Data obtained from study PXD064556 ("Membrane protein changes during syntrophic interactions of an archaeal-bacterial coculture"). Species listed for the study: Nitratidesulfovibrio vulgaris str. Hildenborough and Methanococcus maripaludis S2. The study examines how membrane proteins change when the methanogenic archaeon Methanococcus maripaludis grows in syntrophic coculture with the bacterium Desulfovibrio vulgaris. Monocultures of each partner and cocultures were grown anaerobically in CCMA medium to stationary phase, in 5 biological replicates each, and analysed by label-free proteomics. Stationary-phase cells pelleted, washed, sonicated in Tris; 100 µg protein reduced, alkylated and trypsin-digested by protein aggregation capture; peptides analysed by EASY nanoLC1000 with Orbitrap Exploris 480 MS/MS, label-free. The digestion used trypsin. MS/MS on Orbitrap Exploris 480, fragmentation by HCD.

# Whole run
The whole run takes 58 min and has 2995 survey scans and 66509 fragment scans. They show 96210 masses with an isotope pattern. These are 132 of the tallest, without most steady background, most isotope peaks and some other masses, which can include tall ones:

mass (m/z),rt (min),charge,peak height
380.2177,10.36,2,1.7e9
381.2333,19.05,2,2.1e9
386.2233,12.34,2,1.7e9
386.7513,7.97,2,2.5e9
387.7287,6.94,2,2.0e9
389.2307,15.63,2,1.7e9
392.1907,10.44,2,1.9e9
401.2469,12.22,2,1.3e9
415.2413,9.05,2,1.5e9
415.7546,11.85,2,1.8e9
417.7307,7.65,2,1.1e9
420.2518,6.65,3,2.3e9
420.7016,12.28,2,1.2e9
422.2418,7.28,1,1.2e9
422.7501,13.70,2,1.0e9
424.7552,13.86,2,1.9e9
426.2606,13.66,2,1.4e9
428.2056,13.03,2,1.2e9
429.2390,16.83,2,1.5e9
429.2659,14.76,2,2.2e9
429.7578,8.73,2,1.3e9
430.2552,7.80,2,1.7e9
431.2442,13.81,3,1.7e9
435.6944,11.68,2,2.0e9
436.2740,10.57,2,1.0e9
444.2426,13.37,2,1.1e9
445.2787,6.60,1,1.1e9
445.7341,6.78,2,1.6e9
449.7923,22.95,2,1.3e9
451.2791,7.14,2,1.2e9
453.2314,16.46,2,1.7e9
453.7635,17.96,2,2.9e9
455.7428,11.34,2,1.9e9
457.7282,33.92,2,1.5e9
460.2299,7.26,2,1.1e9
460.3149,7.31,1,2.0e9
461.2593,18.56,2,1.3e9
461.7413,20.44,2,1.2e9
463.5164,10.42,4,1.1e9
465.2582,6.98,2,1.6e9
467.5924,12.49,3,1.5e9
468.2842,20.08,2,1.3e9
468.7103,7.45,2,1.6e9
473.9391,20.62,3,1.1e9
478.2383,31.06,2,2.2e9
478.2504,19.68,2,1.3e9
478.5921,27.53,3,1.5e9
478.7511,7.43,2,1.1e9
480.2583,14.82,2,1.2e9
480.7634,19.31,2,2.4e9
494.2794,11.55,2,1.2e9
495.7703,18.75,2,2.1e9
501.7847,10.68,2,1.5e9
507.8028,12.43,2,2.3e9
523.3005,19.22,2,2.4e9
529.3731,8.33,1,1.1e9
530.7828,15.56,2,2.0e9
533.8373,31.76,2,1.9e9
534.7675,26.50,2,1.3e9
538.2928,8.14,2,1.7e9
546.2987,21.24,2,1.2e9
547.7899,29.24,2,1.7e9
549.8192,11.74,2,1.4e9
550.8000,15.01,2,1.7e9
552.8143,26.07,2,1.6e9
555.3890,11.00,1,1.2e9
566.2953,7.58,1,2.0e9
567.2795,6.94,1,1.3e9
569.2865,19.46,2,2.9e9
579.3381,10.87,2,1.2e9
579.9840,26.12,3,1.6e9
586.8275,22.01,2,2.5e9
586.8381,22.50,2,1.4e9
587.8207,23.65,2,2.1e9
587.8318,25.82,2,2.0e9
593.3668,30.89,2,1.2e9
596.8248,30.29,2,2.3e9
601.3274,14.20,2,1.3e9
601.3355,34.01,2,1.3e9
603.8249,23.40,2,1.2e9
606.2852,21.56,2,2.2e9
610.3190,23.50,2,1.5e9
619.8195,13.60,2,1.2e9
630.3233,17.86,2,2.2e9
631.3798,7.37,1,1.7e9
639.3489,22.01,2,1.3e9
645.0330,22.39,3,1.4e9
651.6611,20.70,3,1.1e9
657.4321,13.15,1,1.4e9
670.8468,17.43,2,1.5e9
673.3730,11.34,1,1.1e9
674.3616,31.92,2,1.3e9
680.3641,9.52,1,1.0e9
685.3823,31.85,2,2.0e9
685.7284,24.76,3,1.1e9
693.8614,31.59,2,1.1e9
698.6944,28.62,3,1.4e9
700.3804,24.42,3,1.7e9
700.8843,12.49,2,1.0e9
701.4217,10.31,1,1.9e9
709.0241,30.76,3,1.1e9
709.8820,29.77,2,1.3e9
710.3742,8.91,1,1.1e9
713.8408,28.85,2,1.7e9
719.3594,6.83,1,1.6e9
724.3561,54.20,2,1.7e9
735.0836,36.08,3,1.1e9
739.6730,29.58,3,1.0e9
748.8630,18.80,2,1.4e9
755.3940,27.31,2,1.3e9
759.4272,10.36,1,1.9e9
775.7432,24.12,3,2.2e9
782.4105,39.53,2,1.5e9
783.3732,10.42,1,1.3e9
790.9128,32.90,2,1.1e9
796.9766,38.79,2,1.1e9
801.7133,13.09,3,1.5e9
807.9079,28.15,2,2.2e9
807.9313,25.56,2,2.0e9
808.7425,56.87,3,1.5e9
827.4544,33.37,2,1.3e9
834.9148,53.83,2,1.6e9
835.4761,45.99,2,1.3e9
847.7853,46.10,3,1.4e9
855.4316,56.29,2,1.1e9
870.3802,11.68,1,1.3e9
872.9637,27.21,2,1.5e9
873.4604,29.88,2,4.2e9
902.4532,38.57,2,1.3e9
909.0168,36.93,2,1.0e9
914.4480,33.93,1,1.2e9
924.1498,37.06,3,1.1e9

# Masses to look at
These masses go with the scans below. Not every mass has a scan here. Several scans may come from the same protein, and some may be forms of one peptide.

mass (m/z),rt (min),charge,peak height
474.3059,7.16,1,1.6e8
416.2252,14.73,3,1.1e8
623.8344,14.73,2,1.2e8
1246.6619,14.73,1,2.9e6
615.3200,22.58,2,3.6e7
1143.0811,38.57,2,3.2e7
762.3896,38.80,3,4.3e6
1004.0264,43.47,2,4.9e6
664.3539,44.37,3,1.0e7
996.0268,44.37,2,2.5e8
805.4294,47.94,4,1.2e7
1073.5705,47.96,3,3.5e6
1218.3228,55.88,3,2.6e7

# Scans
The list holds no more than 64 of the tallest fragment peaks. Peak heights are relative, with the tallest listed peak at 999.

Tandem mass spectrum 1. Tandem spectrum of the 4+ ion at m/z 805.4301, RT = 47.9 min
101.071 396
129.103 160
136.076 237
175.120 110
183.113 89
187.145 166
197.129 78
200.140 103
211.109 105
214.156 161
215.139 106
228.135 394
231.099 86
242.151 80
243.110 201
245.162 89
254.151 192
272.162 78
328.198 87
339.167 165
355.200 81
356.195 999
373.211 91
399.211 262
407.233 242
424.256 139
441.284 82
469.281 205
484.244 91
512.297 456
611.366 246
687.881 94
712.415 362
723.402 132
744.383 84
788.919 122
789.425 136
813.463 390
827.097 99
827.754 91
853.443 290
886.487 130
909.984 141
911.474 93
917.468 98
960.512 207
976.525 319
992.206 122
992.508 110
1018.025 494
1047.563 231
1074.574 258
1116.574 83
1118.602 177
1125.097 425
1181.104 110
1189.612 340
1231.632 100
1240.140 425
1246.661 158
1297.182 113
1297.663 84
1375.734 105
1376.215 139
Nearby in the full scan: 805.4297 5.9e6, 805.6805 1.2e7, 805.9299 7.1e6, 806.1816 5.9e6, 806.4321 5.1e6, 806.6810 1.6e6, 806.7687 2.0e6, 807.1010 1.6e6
Peak annotations: 101.07 [Q immonium] | 136.08 [Y immonium] | 175.12 [y1] | 187.15 [int(TL-CO)] | 197.13 [int(TL-H2O)] | 200.14 [a2] | 211.11 [b2-NH3] | 214.16 [int(QI-CO)] | 215.14 [int(TL)] | 228.14 [b2] | 231.10 [int(TE)] | 242.15 [int(QI)] | 243.11 [int(NQ)] | 254.15 [int(IGT-H2O)] | 272.16 [int(IGT)] | 328.20 [a3] | 339.17 [b3-NH3] | 356.20 [b3] | 373.21 [int(GTLT)] | 399.21 [y3] | 407.23 [y7²⁺] | 441.28 [a4] | 469.28 [b4] | 512.30 [y4] | 611.37 [y5] | 687.88 [y12²⁺] | 712.42 [y6] | 723.40 [y13²⁺] | 788.92 [y14²⁺] | 789.43 [y14²⁺+i] | 813.46 [y7] | 827.10 [y22³⁺] | 853.44 [y15²⁺] | 909.98 [y16²⁺] | 960.51 [y17²⁺] | 976.53 [y8] | 1018.03 [y18²⁺] | 1047.56 [y9] | 1074.57 [y19²⁺] | 1116.57 [y20-NH3²⁺] | 1118.60 [y10] | 1125.10 [y20²⁺] | 1181.10 [y21-NH3²⁺] | 1189.61 [y21²⁺] | 1231.63 [y22-NH3²⁺] | 1240.14 [y22²⁺] | 1246.66 [y11]
Call: LNQIGTLTETLDTIEMAKQAAYTTVISHR
Est. probability: 0.99
Protein: Enolase (eno, Q72F92, Nitratidesulfovibrio vulgaris)

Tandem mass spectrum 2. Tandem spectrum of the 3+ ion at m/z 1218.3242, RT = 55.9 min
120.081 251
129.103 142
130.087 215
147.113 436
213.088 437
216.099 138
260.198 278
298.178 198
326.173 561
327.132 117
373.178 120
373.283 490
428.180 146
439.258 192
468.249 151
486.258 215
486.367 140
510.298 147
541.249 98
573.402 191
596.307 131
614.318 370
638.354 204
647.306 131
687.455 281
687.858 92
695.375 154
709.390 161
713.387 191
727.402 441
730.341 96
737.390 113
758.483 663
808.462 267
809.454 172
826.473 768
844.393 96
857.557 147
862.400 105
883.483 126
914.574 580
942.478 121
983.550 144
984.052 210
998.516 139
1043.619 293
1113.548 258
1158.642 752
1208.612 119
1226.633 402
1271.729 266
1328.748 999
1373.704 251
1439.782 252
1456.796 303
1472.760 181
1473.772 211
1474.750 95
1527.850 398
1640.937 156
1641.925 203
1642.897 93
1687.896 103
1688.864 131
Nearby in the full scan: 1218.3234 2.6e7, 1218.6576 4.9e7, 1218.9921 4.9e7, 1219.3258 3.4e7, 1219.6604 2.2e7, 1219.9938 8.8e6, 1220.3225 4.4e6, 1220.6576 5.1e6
Peak annotations: 120.08 [F immonium] | 129.10 [y1-H2O] | 130.09 [y1-NH3] | 147.11 [y1] | 213.09 [int(PD)] | 216.10 [int(TN)] | 260.20 [y2] | 326.17 [int(PDI)] | 327.13 [int(NPD)] | 373.28 [y3] | 428.18 [int(TNPD)] | 439.26 [int(PDIL)] | 468.25 [b5-H2O] | 486.26 [b5] | 486.37 [y4] | 510.30 [int(PDILA)] | 573.40 [y5] | 596.31 [b6-H2O] | 614.32 [b6] | 638.35 [int(PDILAQ)] | 709.39 [b7-H2O] | 727.40 [b7] | 758.48 [y7] | 808.46 [b8-H2O] | 809.45 [b8-NH3] | 826.47 [b8] | 857.56 [y8] | 883.48 [b9] | 914.57 [y9] | 983.55 [y19²⁺] | 984.05 [y19²⁺+i] | 998.52 [b10] | 1043.62 [y10] | 1113.55 [b11] | 1158.64 [y11] | 1208.61 [b12-H2O] | 1226.63 [b12] | 1271.73 [y12] | 1328.75 [y13] | 1373.70 [b13] | 1439.78 [y14-NH3] | 1456.80 [y14] | 1472.76 [b14] | 1473.77 [b14+i] | 1527.85 [y15] | 1640.94 [y16]
Call: LGDTVQLVGDDIFVTNPDILAQGIDEGVANSILIK
Est. probability: 0.99
Protein: Enolase (eno, Q72F92, Nitratidesulfovibrio vulgaris)

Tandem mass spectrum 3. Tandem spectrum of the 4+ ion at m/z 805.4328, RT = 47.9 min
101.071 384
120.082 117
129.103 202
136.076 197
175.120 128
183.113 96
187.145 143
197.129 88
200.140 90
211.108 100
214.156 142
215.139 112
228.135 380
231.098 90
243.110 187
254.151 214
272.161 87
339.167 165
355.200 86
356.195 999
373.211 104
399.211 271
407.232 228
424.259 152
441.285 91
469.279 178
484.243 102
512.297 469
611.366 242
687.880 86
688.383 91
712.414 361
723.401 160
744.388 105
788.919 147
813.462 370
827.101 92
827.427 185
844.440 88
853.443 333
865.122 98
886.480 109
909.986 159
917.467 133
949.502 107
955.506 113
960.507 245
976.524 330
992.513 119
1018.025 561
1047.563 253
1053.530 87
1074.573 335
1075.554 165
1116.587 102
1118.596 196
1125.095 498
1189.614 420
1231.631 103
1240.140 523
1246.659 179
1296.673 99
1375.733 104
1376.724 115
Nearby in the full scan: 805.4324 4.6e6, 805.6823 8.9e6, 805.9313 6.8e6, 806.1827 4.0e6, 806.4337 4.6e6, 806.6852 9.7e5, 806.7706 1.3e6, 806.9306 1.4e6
Same precursor as scan 1 and at about the same time. Recurring here: that scan's y16²⁺, y17²⁺, y18²⁺, y19²⁺, y20²⁺, y21²⁺, y22²⁺ and y22³⁺.
Peak annotations: 101.07 [Q immonium] | 136.08 [Y immonium] | 175.12 [y1] | 187.15 [int(TL-CO)] | 197.13 [int(TL-H2O)] | 200.14 [a2] | 211.11 [b2-NH3] | 215.14 [int(TL)] | 228.14 [b2] | 231.10 [int(TE)] | 243.11 [int(NQ)] | 254.15 [int(IGT-H2O)] | 272.16 [int(IGT)] | 339.17 [b3-NH3] | 356.20 [b3] | 373.21 [int(GTLT)] | 399.21 [y3] | 407.23 [y7²⁺] | 441.29 [a4] | 469.28 [b4] | 512.30 [y4] | 611.37 [y5] | 687.88 [y12²⁺] | 688.38 [y12²⁺+i] | 712.41 [y6] | 723.40 [y13²⁺] | 788.92 [y14²⁺] | 813.46 [y7] | 827.10 [y22³⁺] | 844.44 [y15-H2O²⁺] | 853.44 [y15²⁺] | 909.99 [y16²⁺] | 917.47 [y25³⁺] | 960.51 [y17²⁺] | 976.52 [y8] | 1018.03 [y18²⁺] | 1047.56 [y9] | 1074.57 [y19²⁺] | 1116.59 [y20-NH3²⁺] | 1118.60 [y10] | 1125.10 [y20²⁺] | 1189.61 [y21²⁺] | 1231.63 [y22-NH3²⁺] | 1240.14 [y22²⁺] | 1246.66 [y11] | 1296.67 [y23²⁺]
Call: LNQIGTLTETLDTIEMAKQAAYTTVISHR
Est. probability: 0.99
Protein: Enolase (eno, Q72F92, Nitratidesulfovibrio vulgaris)

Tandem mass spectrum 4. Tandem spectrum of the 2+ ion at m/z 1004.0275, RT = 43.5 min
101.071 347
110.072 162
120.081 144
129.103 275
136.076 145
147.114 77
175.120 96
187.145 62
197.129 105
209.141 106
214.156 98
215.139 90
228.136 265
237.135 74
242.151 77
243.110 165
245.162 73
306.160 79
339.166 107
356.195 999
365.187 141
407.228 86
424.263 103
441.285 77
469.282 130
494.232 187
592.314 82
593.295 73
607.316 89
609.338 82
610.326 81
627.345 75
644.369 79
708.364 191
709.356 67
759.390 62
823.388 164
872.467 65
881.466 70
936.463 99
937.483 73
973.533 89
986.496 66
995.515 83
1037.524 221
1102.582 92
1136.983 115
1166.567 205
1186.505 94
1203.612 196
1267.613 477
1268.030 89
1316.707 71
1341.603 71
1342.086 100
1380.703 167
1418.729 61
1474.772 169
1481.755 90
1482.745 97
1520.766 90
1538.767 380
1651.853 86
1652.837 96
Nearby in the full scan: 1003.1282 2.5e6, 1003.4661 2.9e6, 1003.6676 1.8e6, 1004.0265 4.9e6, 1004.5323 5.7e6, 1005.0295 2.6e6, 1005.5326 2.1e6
Compared with scan 1, the neutral mass is about 1211.65 Da lighter. Shared peaks include that scan's b2, b3 and b4.
Peak annotations: 101.07 [Q immonium] | 129.10 [y1-H2O] | 147.11 [y1] | 187.15 [int(TL-CO)] | 197.13 [int(TL-H2O)] | 214.16 [int(QI-CO)] | 215.14 [int(TL)] | 228.14 [b2] | 242.15 [int(QI)] | 243.11 [int(NQ)] | 339.17 [b3-NH3] | 356.20 [b3] | 365.19 [y3] | 441.29 [a4] | 469.28 [b4] | 494.23 [y4] | 607.32 [y5] | 609.34 [b6-H2O] | 610.33 [b6-NH3] | 627.35 [b6] | 644.37 [y6-CH4SO] | 708.36 [y6] | 759.39 [y7-CH4SO] | 823.39 [y7] | 995.52 [precursor-NH3²⁺] | 1037.52 [y9] | 1166.57 [y10] | 1203.61 [y11-CH4SO] | 1267.61 [y11] | 1316.71 [y12-CH4SO] | 1380.70 [y12] | 1474.77 [y14-CH4SO] | 1481.76 [y13] | 1482.75 [y13+i] | 1520.77 [y14-H2O] | 1538.77 [y14] | 1651.85 [y15]
Call: LNQIGTLTETLDTIEM[Oxidation]AK
Est. probability: 0.99
Protein: Enolase (eno, Q72F92, Nitratidesulfovibrio vulgaris)

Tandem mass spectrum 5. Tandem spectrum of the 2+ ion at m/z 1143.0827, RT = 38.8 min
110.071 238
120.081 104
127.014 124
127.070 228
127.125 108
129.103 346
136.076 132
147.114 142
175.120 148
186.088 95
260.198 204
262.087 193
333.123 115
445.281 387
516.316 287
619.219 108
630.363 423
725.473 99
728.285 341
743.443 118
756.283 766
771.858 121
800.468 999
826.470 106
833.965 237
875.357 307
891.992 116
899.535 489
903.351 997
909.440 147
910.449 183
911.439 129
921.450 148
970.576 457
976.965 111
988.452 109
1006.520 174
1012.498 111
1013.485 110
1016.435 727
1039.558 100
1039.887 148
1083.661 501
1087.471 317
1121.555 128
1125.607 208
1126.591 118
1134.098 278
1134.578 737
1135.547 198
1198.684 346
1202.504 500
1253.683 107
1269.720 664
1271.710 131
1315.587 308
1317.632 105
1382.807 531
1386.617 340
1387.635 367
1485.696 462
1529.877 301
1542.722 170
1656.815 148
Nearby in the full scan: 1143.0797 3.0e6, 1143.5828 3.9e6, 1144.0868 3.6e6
Peak annotations: 110.07 [H immonium] | 120.08 [F immonium] | 129.10 [y1-H2O] | 147.11 [y1] | 186.09 [int(NA)] | 260.20 [y2] | 445.28 [y4] | 516.32 [y5] | 619.22 [b6] | 630.36 [y6] | 728.29 [a7] | 743.44 [y7] | 756.28 [b7] | 771.86 [b15²⁺] | 800.47 [y8] | 833.97 [y16²⁺] | 875.36 [a8] | 899.54 [y9] | 903.35 [b8] | 970.58 [y10] | 1006.52 [y19²⁺] | 1013.49 [b20²⁺] | 1016.44 [b9] | 1083.66 [y11] | 1087.47 [b10] | 1134.58 [precursor-NH3²⁺] | 1198.68 [y12] | 1202.50 [b11] | 1269.72 [y13] | 1315.59 [b12] | 1382.81 [y14] | 1386.62 [b13] | 1485.70 [b14] | 1529.88 [y15] | 1542.72 [b15]
Call: SGETEDHFIADLAVGLNAGQIK
Est. probability: 0.99
Protein: Enolase (eno, Q72F92, Nitratidesulfovibrio vulgaris)

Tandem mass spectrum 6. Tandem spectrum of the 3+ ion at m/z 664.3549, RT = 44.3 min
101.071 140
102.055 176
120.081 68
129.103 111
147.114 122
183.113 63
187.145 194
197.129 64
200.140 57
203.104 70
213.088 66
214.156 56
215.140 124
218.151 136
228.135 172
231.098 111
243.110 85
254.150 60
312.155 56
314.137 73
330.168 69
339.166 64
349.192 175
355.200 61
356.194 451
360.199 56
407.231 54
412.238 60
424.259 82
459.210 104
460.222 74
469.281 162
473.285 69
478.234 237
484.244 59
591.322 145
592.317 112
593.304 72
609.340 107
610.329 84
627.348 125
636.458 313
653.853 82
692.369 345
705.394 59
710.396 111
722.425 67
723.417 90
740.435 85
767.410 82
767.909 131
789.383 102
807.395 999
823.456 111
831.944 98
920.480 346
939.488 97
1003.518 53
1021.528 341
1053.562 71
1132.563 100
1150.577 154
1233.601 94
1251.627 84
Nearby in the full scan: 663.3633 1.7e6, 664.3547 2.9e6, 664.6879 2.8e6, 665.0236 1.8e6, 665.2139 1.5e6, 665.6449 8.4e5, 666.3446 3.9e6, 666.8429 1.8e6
Compared with scan 4, this peptide measures about 16.00 Da lighter. The peaks in common include scan 4's b2, b3, b4, b6 and y1. Shifted by that mass: that scan's y3 to 349.19, y4 to 478.23, y5 to 591.32, y6 to 692.37, y7 to 807.40.
Peak annotations: 101.07 [Q immonium] | 102.06 [E immonium] | 129.10 [y1-H2O] | 147.11 [y1] | 187.15 [int(TL-CO)] | 197.13 [int(TL-H2O)] | 200.14 [a2] | 203.10 [int(TE-CO)] | 213.09 [int(TE-H2O)] | 215.14 [int(TL)] | 218.15 [y2] | 228.14 [b2] | 231.10 [int(TE)] | 243.11 [int(NQ)] | 312.16 [int(TLD-H2O)] | 330.17 [int(TLD)] | 339.17 [b3-NH3] | 349.19 [y3] | 356.19 [b3] | 459.21 [int(ETLD)] | 460.22 [y4-H2O] | 469.28 [b4] | 478.23 [y4] | 591.32 [y5] | 609.34 [b6-H2O] | 610.33 [b6-NH3] | 627.35 [b6] | 692.37 [y6] | 722.43 [b7-H2O] | 740.44 [b7] | 789.38 [y7-H2O] | 807.40 [y7] | 920.48 [y8] | 939.49 [y17²⁺] | 1003.52 [y9-H2O] | 1021.53 [y9] | 1053.56 [b10-H2O] | 1132.56 [y10-H2O] | 1150.58 [y10] | 1233.60 [y11-H2O] | 1251.63 [y11]
Call: LNQIGTLTETLDTIEMAK
Est. probability: 0.99
Protein: Enolase (eno, Q72F92, Nitratidesulfovibrio vulgaris)

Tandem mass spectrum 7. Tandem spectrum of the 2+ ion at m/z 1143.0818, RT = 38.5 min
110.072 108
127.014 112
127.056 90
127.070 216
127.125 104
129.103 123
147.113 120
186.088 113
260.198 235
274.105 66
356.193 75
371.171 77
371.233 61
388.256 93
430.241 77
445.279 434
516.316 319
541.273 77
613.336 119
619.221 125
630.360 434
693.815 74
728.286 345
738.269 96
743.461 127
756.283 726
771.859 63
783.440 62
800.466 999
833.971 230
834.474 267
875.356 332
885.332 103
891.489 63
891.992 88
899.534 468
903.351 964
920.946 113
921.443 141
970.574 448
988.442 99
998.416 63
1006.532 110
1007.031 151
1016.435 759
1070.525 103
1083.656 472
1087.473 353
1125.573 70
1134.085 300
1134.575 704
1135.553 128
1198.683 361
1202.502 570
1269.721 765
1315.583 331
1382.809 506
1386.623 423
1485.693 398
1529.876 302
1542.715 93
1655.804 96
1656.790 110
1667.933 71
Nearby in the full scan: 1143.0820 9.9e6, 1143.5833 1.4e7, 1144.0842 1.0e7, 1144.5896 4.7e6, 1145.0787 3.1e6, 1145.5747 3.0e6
Same precursor as scan 5 and at about the same time. Recurring here: scan 5's y10, y11, y12, y13, y14, y15, y16²⁺ and y19²⁺.
Peak annotations: 110.07 [H immonium] | 129.10 [y1-H2O] | 147.11 [y1] | 186.09 [int(NA)] | 260.20 [y2] | 274.11 [b3] | 356.19 [int(GLNA)] | 371.17 [int(NAGQ)] | 371.23 [y3-NH3] | 388.26 [y3] | 445.28 [y4] | 516.32 [y5] | 613.34 [y6-NH3] | 619.22 [b6] | 630.36 [y6] | 693.82 [b13²⁺] | 728.29 [a7] | 738.27 [b7-H2O] | 756.28 [b7] | 771.86 [b15²⁺] | 783.44 [y8-NH3] | 800.47 [y8] | 833.97 [y16²⁺] | 834.47 [y16²⁺+i] | 875.36 [a8] | 891.49 [y17²⁺] | 891.99 [y17²⁺+i] | 899.53 [y9] | 903.35 [b8] | 920.95 [b18²⁺] | 921.44 [b18²⁺+i] | 970.57 [y10] | 988.44 [a9] | 998.42 [b9-H2O] | 1006.53 [y19²⁺] | 1007.03 [y19²⁺+i] | 1016.44 [b9] | 1083.66 [y11] | 1087.47 [b10] | 1134.58 [precursor-NH3²⁺] | 1198.68 [y12] | 1202.50 [b11] | 1269.72 [y13] | 1315.58 [b12] | 1382.81 [y14] | 1386.62 [b13] | 1485.69 [b14] | 1529.88 [y15] | 1542.72 [b15] | 1655.80 [b16]
Call: SGETEDHFIADLAVGLNAGQIK
Est. probability: 0.99
Protein: Enolase (eno, Q72F92, Nitratidesulfovibrio vulgaris)

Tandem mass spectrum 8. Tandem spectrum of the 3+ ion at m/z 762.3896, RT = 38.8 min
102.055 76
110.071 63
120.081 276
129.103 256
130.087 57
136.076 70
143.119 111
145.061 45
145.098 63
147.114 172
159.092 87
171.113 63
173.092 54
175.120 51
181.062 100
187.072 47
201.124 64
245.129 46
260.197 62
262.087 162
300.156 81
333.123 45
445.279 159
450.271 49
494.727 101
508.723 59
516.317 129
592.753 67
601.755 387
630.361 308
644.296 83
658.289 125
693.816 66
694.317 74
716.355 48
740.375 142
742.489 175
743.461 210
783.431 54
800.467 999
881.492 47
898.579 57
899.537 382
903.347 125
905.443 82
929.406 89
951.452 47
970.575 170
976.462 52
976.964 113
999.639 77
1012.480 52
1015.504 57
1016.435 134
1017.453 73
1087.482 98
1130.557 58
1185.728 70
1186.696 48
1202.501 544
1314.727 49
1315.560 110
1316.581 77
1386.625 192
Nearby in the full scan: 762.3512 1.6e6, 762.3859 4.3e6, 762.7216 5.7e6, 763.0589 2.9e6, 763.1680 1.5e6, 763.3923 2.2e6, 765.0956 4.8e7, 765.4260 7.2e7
The same neutral mass as scan 7, in a different charge state and at about the same time. Recurring here: scan 7's y1, y2, y4, y5, y6, y8, y9 and y10.
Peak annotations: 102.06 [E immonium] | 110.07 [H immonium] | 120.08 [F immonium] | 129.10 [y1-H2O] | 130.09 [y1-NH3] | 143.12 [int(AV-CO)] | 145.06 [b2] | 147.11 [y1] | 171.11 [int(AV)] | 187.07 [int(GE)] | 260.20 [y2] | 300.16 [int(IAD)] | 445.28 [y4] | 450.27 [y9²⁺] | 508.72 [b9²⁺] | 516.32 [y5] | 592.75 [b11-H2O²⁺] | 601.76 [b11²⁺] | 630.36 [y6] | 658.29 [b12²⁺] | 693.82 [b13²⁺] | 694.32 [b13²⁺+i] | 783.43 [y8-NH3] | 800.47 [y8] | 899.54 [y9] | 903.35 [b8] | 970.58 [y10] | 1016.44 [b9] | 1087.48 [b10] | 1202.50 [b11] | 1386.63 [b13]
Call: SGETEDHFIADLAVGLNAGQIK
Est. probability: 0.99
Protein: Enolase (eno, Q72F92, Nitratidesulfovibrio vulgaris)

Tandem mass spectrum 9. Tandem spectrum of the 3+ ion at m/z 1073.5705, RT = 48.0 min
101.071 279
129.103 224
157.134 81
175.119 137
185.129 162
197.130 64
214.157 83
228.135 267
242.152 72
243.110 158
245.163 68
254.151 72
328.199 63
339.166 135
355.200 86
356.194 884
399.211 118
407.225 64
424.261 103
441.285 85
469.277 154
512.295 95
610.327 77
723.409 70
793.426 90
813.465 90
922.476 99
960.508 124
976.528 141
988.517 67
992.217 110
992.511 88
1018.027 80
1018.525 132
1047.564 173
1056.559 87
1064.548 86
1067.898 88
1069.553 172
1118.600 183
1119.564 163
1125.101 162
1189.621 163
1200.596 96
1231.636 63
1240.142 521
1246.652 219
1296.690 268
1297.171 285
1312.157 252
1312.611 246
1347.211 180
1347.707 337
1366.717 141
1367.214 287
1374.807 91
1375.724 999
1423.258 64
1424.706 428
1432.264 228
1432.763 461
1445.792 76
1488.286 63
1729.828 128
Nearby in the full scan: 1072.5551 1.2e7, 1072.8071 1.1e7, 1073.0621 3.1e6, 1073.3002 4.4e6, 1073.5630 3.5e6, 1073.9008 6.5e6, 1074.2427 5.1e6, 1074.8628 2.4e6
The same neutral mass as scan 1, at another charge and at about the same time. Recurring here: that scan's y10, y11, y13²⁺, y17²⁺, y18²⁺, y20²⁺, y21²⁺ and y22²⁺.
Peak annotations: 101.07 [Q immonium] | 175.12 [y1] | 214.16 [int(QI-CO)] | 228.14 [b2] | 242.15 [int(QI)] | 243.11 [int(NQ)] | 328.20 [a3] | 339.17 [b3-NH3] | 356.19 [b3] | 399.21 [y3] | 407.23 [y7²⁺] | 441.29 [a4] | 469.28 [b4] | 512.30 [y4] | 610.33 [b6-NH3] | 723.41 [y13²⁺] | 813.47 [y7] | 960.51 [y17²⁺] | 976.53 [y8] | 1018.03 [y18²⁺] | 1018.53 [y18²⁺+i] | 1047.56 [y9] | 1067.90 [precursor-NH3³⁺] | 1118.60 [y10] | 1125.10 [y20²⁺] | 1189.62 [y21²⁺] | 1231.64 [y22-NH3²⁺] | 1240.14 [y22²⁺] | 1246.65 [y11] | 1296.69 [y23²⁺] | 1347.21 [y24²⁺] | 1347.71 [y24²⁺+i] | 1366.72 [y25-H2O²⁺] | 1367.21 [y25-NH3²⁺] | 1375.72 [y25²⁺] | 1423.26 [y26-H2O²⁺] | 1432.26 [y26²⁺] | 1432.76 [y26²⁺+i] | 1445.79 [y13]
Call: LNQIGTLTETLDTIEMAKQAAYTTVISHR
Est. probability: 0.99
Protein: Enolase (eno, Q72F92, Nitratidesulfovibrio vulgaris)

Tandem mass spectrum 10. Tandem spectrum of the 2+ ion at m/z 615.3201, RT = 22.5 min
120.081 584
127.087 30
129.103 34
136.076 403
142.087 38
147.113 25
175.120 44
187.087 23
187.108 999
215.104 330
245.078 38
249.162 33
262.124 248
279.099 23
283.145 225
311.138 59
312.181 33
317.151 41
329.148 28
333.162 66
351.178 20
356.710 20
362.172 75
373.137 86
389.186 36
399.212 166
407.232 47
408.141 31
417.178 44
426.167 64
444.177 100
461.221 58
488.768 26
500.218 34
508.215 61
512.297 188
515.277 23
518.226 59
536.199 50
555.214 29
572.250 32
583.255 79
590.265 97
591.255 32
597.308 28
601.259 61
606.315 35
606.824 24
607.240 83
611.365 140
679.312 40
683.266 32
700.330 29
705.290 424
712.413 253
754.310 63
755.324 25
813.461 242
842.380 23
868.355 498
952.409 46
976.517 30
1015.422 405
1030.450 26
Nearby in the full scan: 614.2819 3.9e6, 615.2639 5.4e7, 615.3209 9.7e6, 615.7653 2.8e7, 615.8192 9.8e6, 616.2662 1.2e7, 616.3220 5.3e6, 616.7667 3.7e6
Compared with scan 9, this peptide measures about 1989.06 Da lighter. Shared peaks include scan 9's y1, y3, y4, y7, y7²⁺ and y8.
Peak annotations: 136.08 [Y immonium] | 175.12 [y1] | 312.18 [y2] | 356.71 [y6²⁺] | 389.19 [a4] | 399.21 [y3] | 407.23 [y7²⁺] | 417.18 [b4] | 488.77 [y8²⁺] | 500.22 [b5-H2O] | 512.30 [y4] | 515.28 [y9-H2O²⁺] | 518.23 [b5] | 601.26 [b6-H2O] | 606.32 [precursor-H2O²⁺] | 611.37 [y5] | 700.33 [b7-H2O] | 712.41 [y6] | 813.46 [y7] | 976.52 [y8]
Call: [Gln->pyro-Glu]-QAAYTTVISHR
Est. probability: 0.99
Protein: Enolase (eno, Q72F92, Nitratidesulfovibrio vulgaris)

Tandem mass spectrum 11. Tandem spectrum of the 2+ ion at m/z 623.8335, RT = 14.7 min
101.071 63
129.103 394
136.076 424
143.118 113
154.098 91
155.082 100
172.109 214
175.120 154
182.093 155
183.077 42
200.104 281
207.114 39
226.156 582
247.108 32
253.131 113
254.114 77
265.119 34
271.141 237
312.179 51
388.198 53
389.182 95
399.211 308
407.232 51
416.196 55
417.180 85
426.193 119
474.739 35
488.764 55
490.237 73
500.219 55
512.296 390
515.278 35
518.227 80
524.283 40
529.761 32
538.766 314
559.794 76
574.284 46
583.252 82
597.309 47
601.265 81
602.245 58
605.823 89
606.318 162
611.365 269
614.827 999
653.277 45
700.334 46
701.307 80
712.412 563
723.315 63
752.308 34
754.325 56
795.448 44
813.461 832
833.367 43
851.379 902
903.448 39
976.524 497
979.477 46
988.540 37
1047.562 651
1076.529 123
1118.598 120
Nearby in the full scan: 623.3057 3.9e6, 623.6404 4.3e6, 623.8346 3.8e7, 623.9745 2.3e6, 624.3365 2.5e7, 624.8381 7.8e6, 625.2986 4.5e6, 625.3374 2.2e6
Against scan 10, this peptide measures about 17.03 Da heavier. Shared peaks include scan 10's y3, y4, y5, y6, y7, y7²⁺, y8 and y8²⁺.
Peak annotations: 101.07 [a1] | 136.08 [Y immonium] | 172.11 [a2] | 175.12 [y1] | 182.09 [b2-H2O] | 183.08 [b2-NH3] | 200.10 [b2] | 247.11 [int(YT-H2O)] | 253.13 [b3-H2O] | 254.11 [b3-NH3] | 265.12 [int(YT)] | 271.14 [b3] | 312.18 [y2] | 399.21 [y3] | 407.23 [y7²⁺] | 416.20 [b4-H2O] | 417.18 [b4-NH3] | 488.76 [y8²⁺] | 512.30 [y4] | 515.28 [y9-H2O²⁺] | 518.23 [b5-NH3] | 524.28 [y9²⁺] | 611.37 [y5] | 614.83 [precursor-H2O²⁺] | 712.41 [y6] | 795.45 [y7-H2O] | 813.46 [y7] | 976.52 [y8] | 1047.56 [y9] | 1118.60 [y10]
Call: QAAYTTVISHR
Est. probability: 0.99
Protein: Enolase (eno, Q72F92, Nitratidesulfovibrio vulgaris)

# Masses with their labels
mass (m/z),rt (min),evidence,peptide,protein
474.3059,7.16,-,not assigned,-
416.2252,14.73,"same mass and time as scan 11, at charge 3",QAAYTTVISHR,eno
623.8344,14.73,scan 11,QAAYTTVISHR,eno
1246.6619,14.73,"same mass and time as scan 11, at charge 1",QAAYTTVISHR,eno
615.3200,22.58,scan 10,[Gln->pyro-Glu]-QAAYTTVISHR,eno
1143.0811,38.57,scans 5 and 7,SGETEDHFIADLAVGLNAGQIK,eno
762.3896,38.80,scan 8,SGETEDHFIADLAVGLNAGQIK,eno
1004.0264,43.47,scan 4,LNQIGTLTETLDTIEM[Oxidation]AK,eno
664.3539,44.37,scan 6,LNQIGTLTETLDTIEMAK,eno
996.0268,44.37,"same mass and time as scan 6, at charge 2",LNQIGTLTETLDTIEMAK,eno
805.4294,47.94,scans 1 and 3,LNQIGTLTETLDTIEMAKQAAYTTVISHR,eno
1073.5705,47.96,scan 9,LNQIGTLTETLDTIEMAKQAAYTTVISHR,eno
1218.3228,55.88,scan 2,LGDTVQLVGDDIFVTNPDILAQGIDEGVANSILIK,eno

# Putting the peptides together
- Scans 1, 2, 3, 4, 5, 6, 7, 8, 9, 10 and 11: 5 peptides of Enolase (eno, Q72F92, Nitratidesulfovibrio vulgaris). These scans cover residues 303-388 of its 437 residues.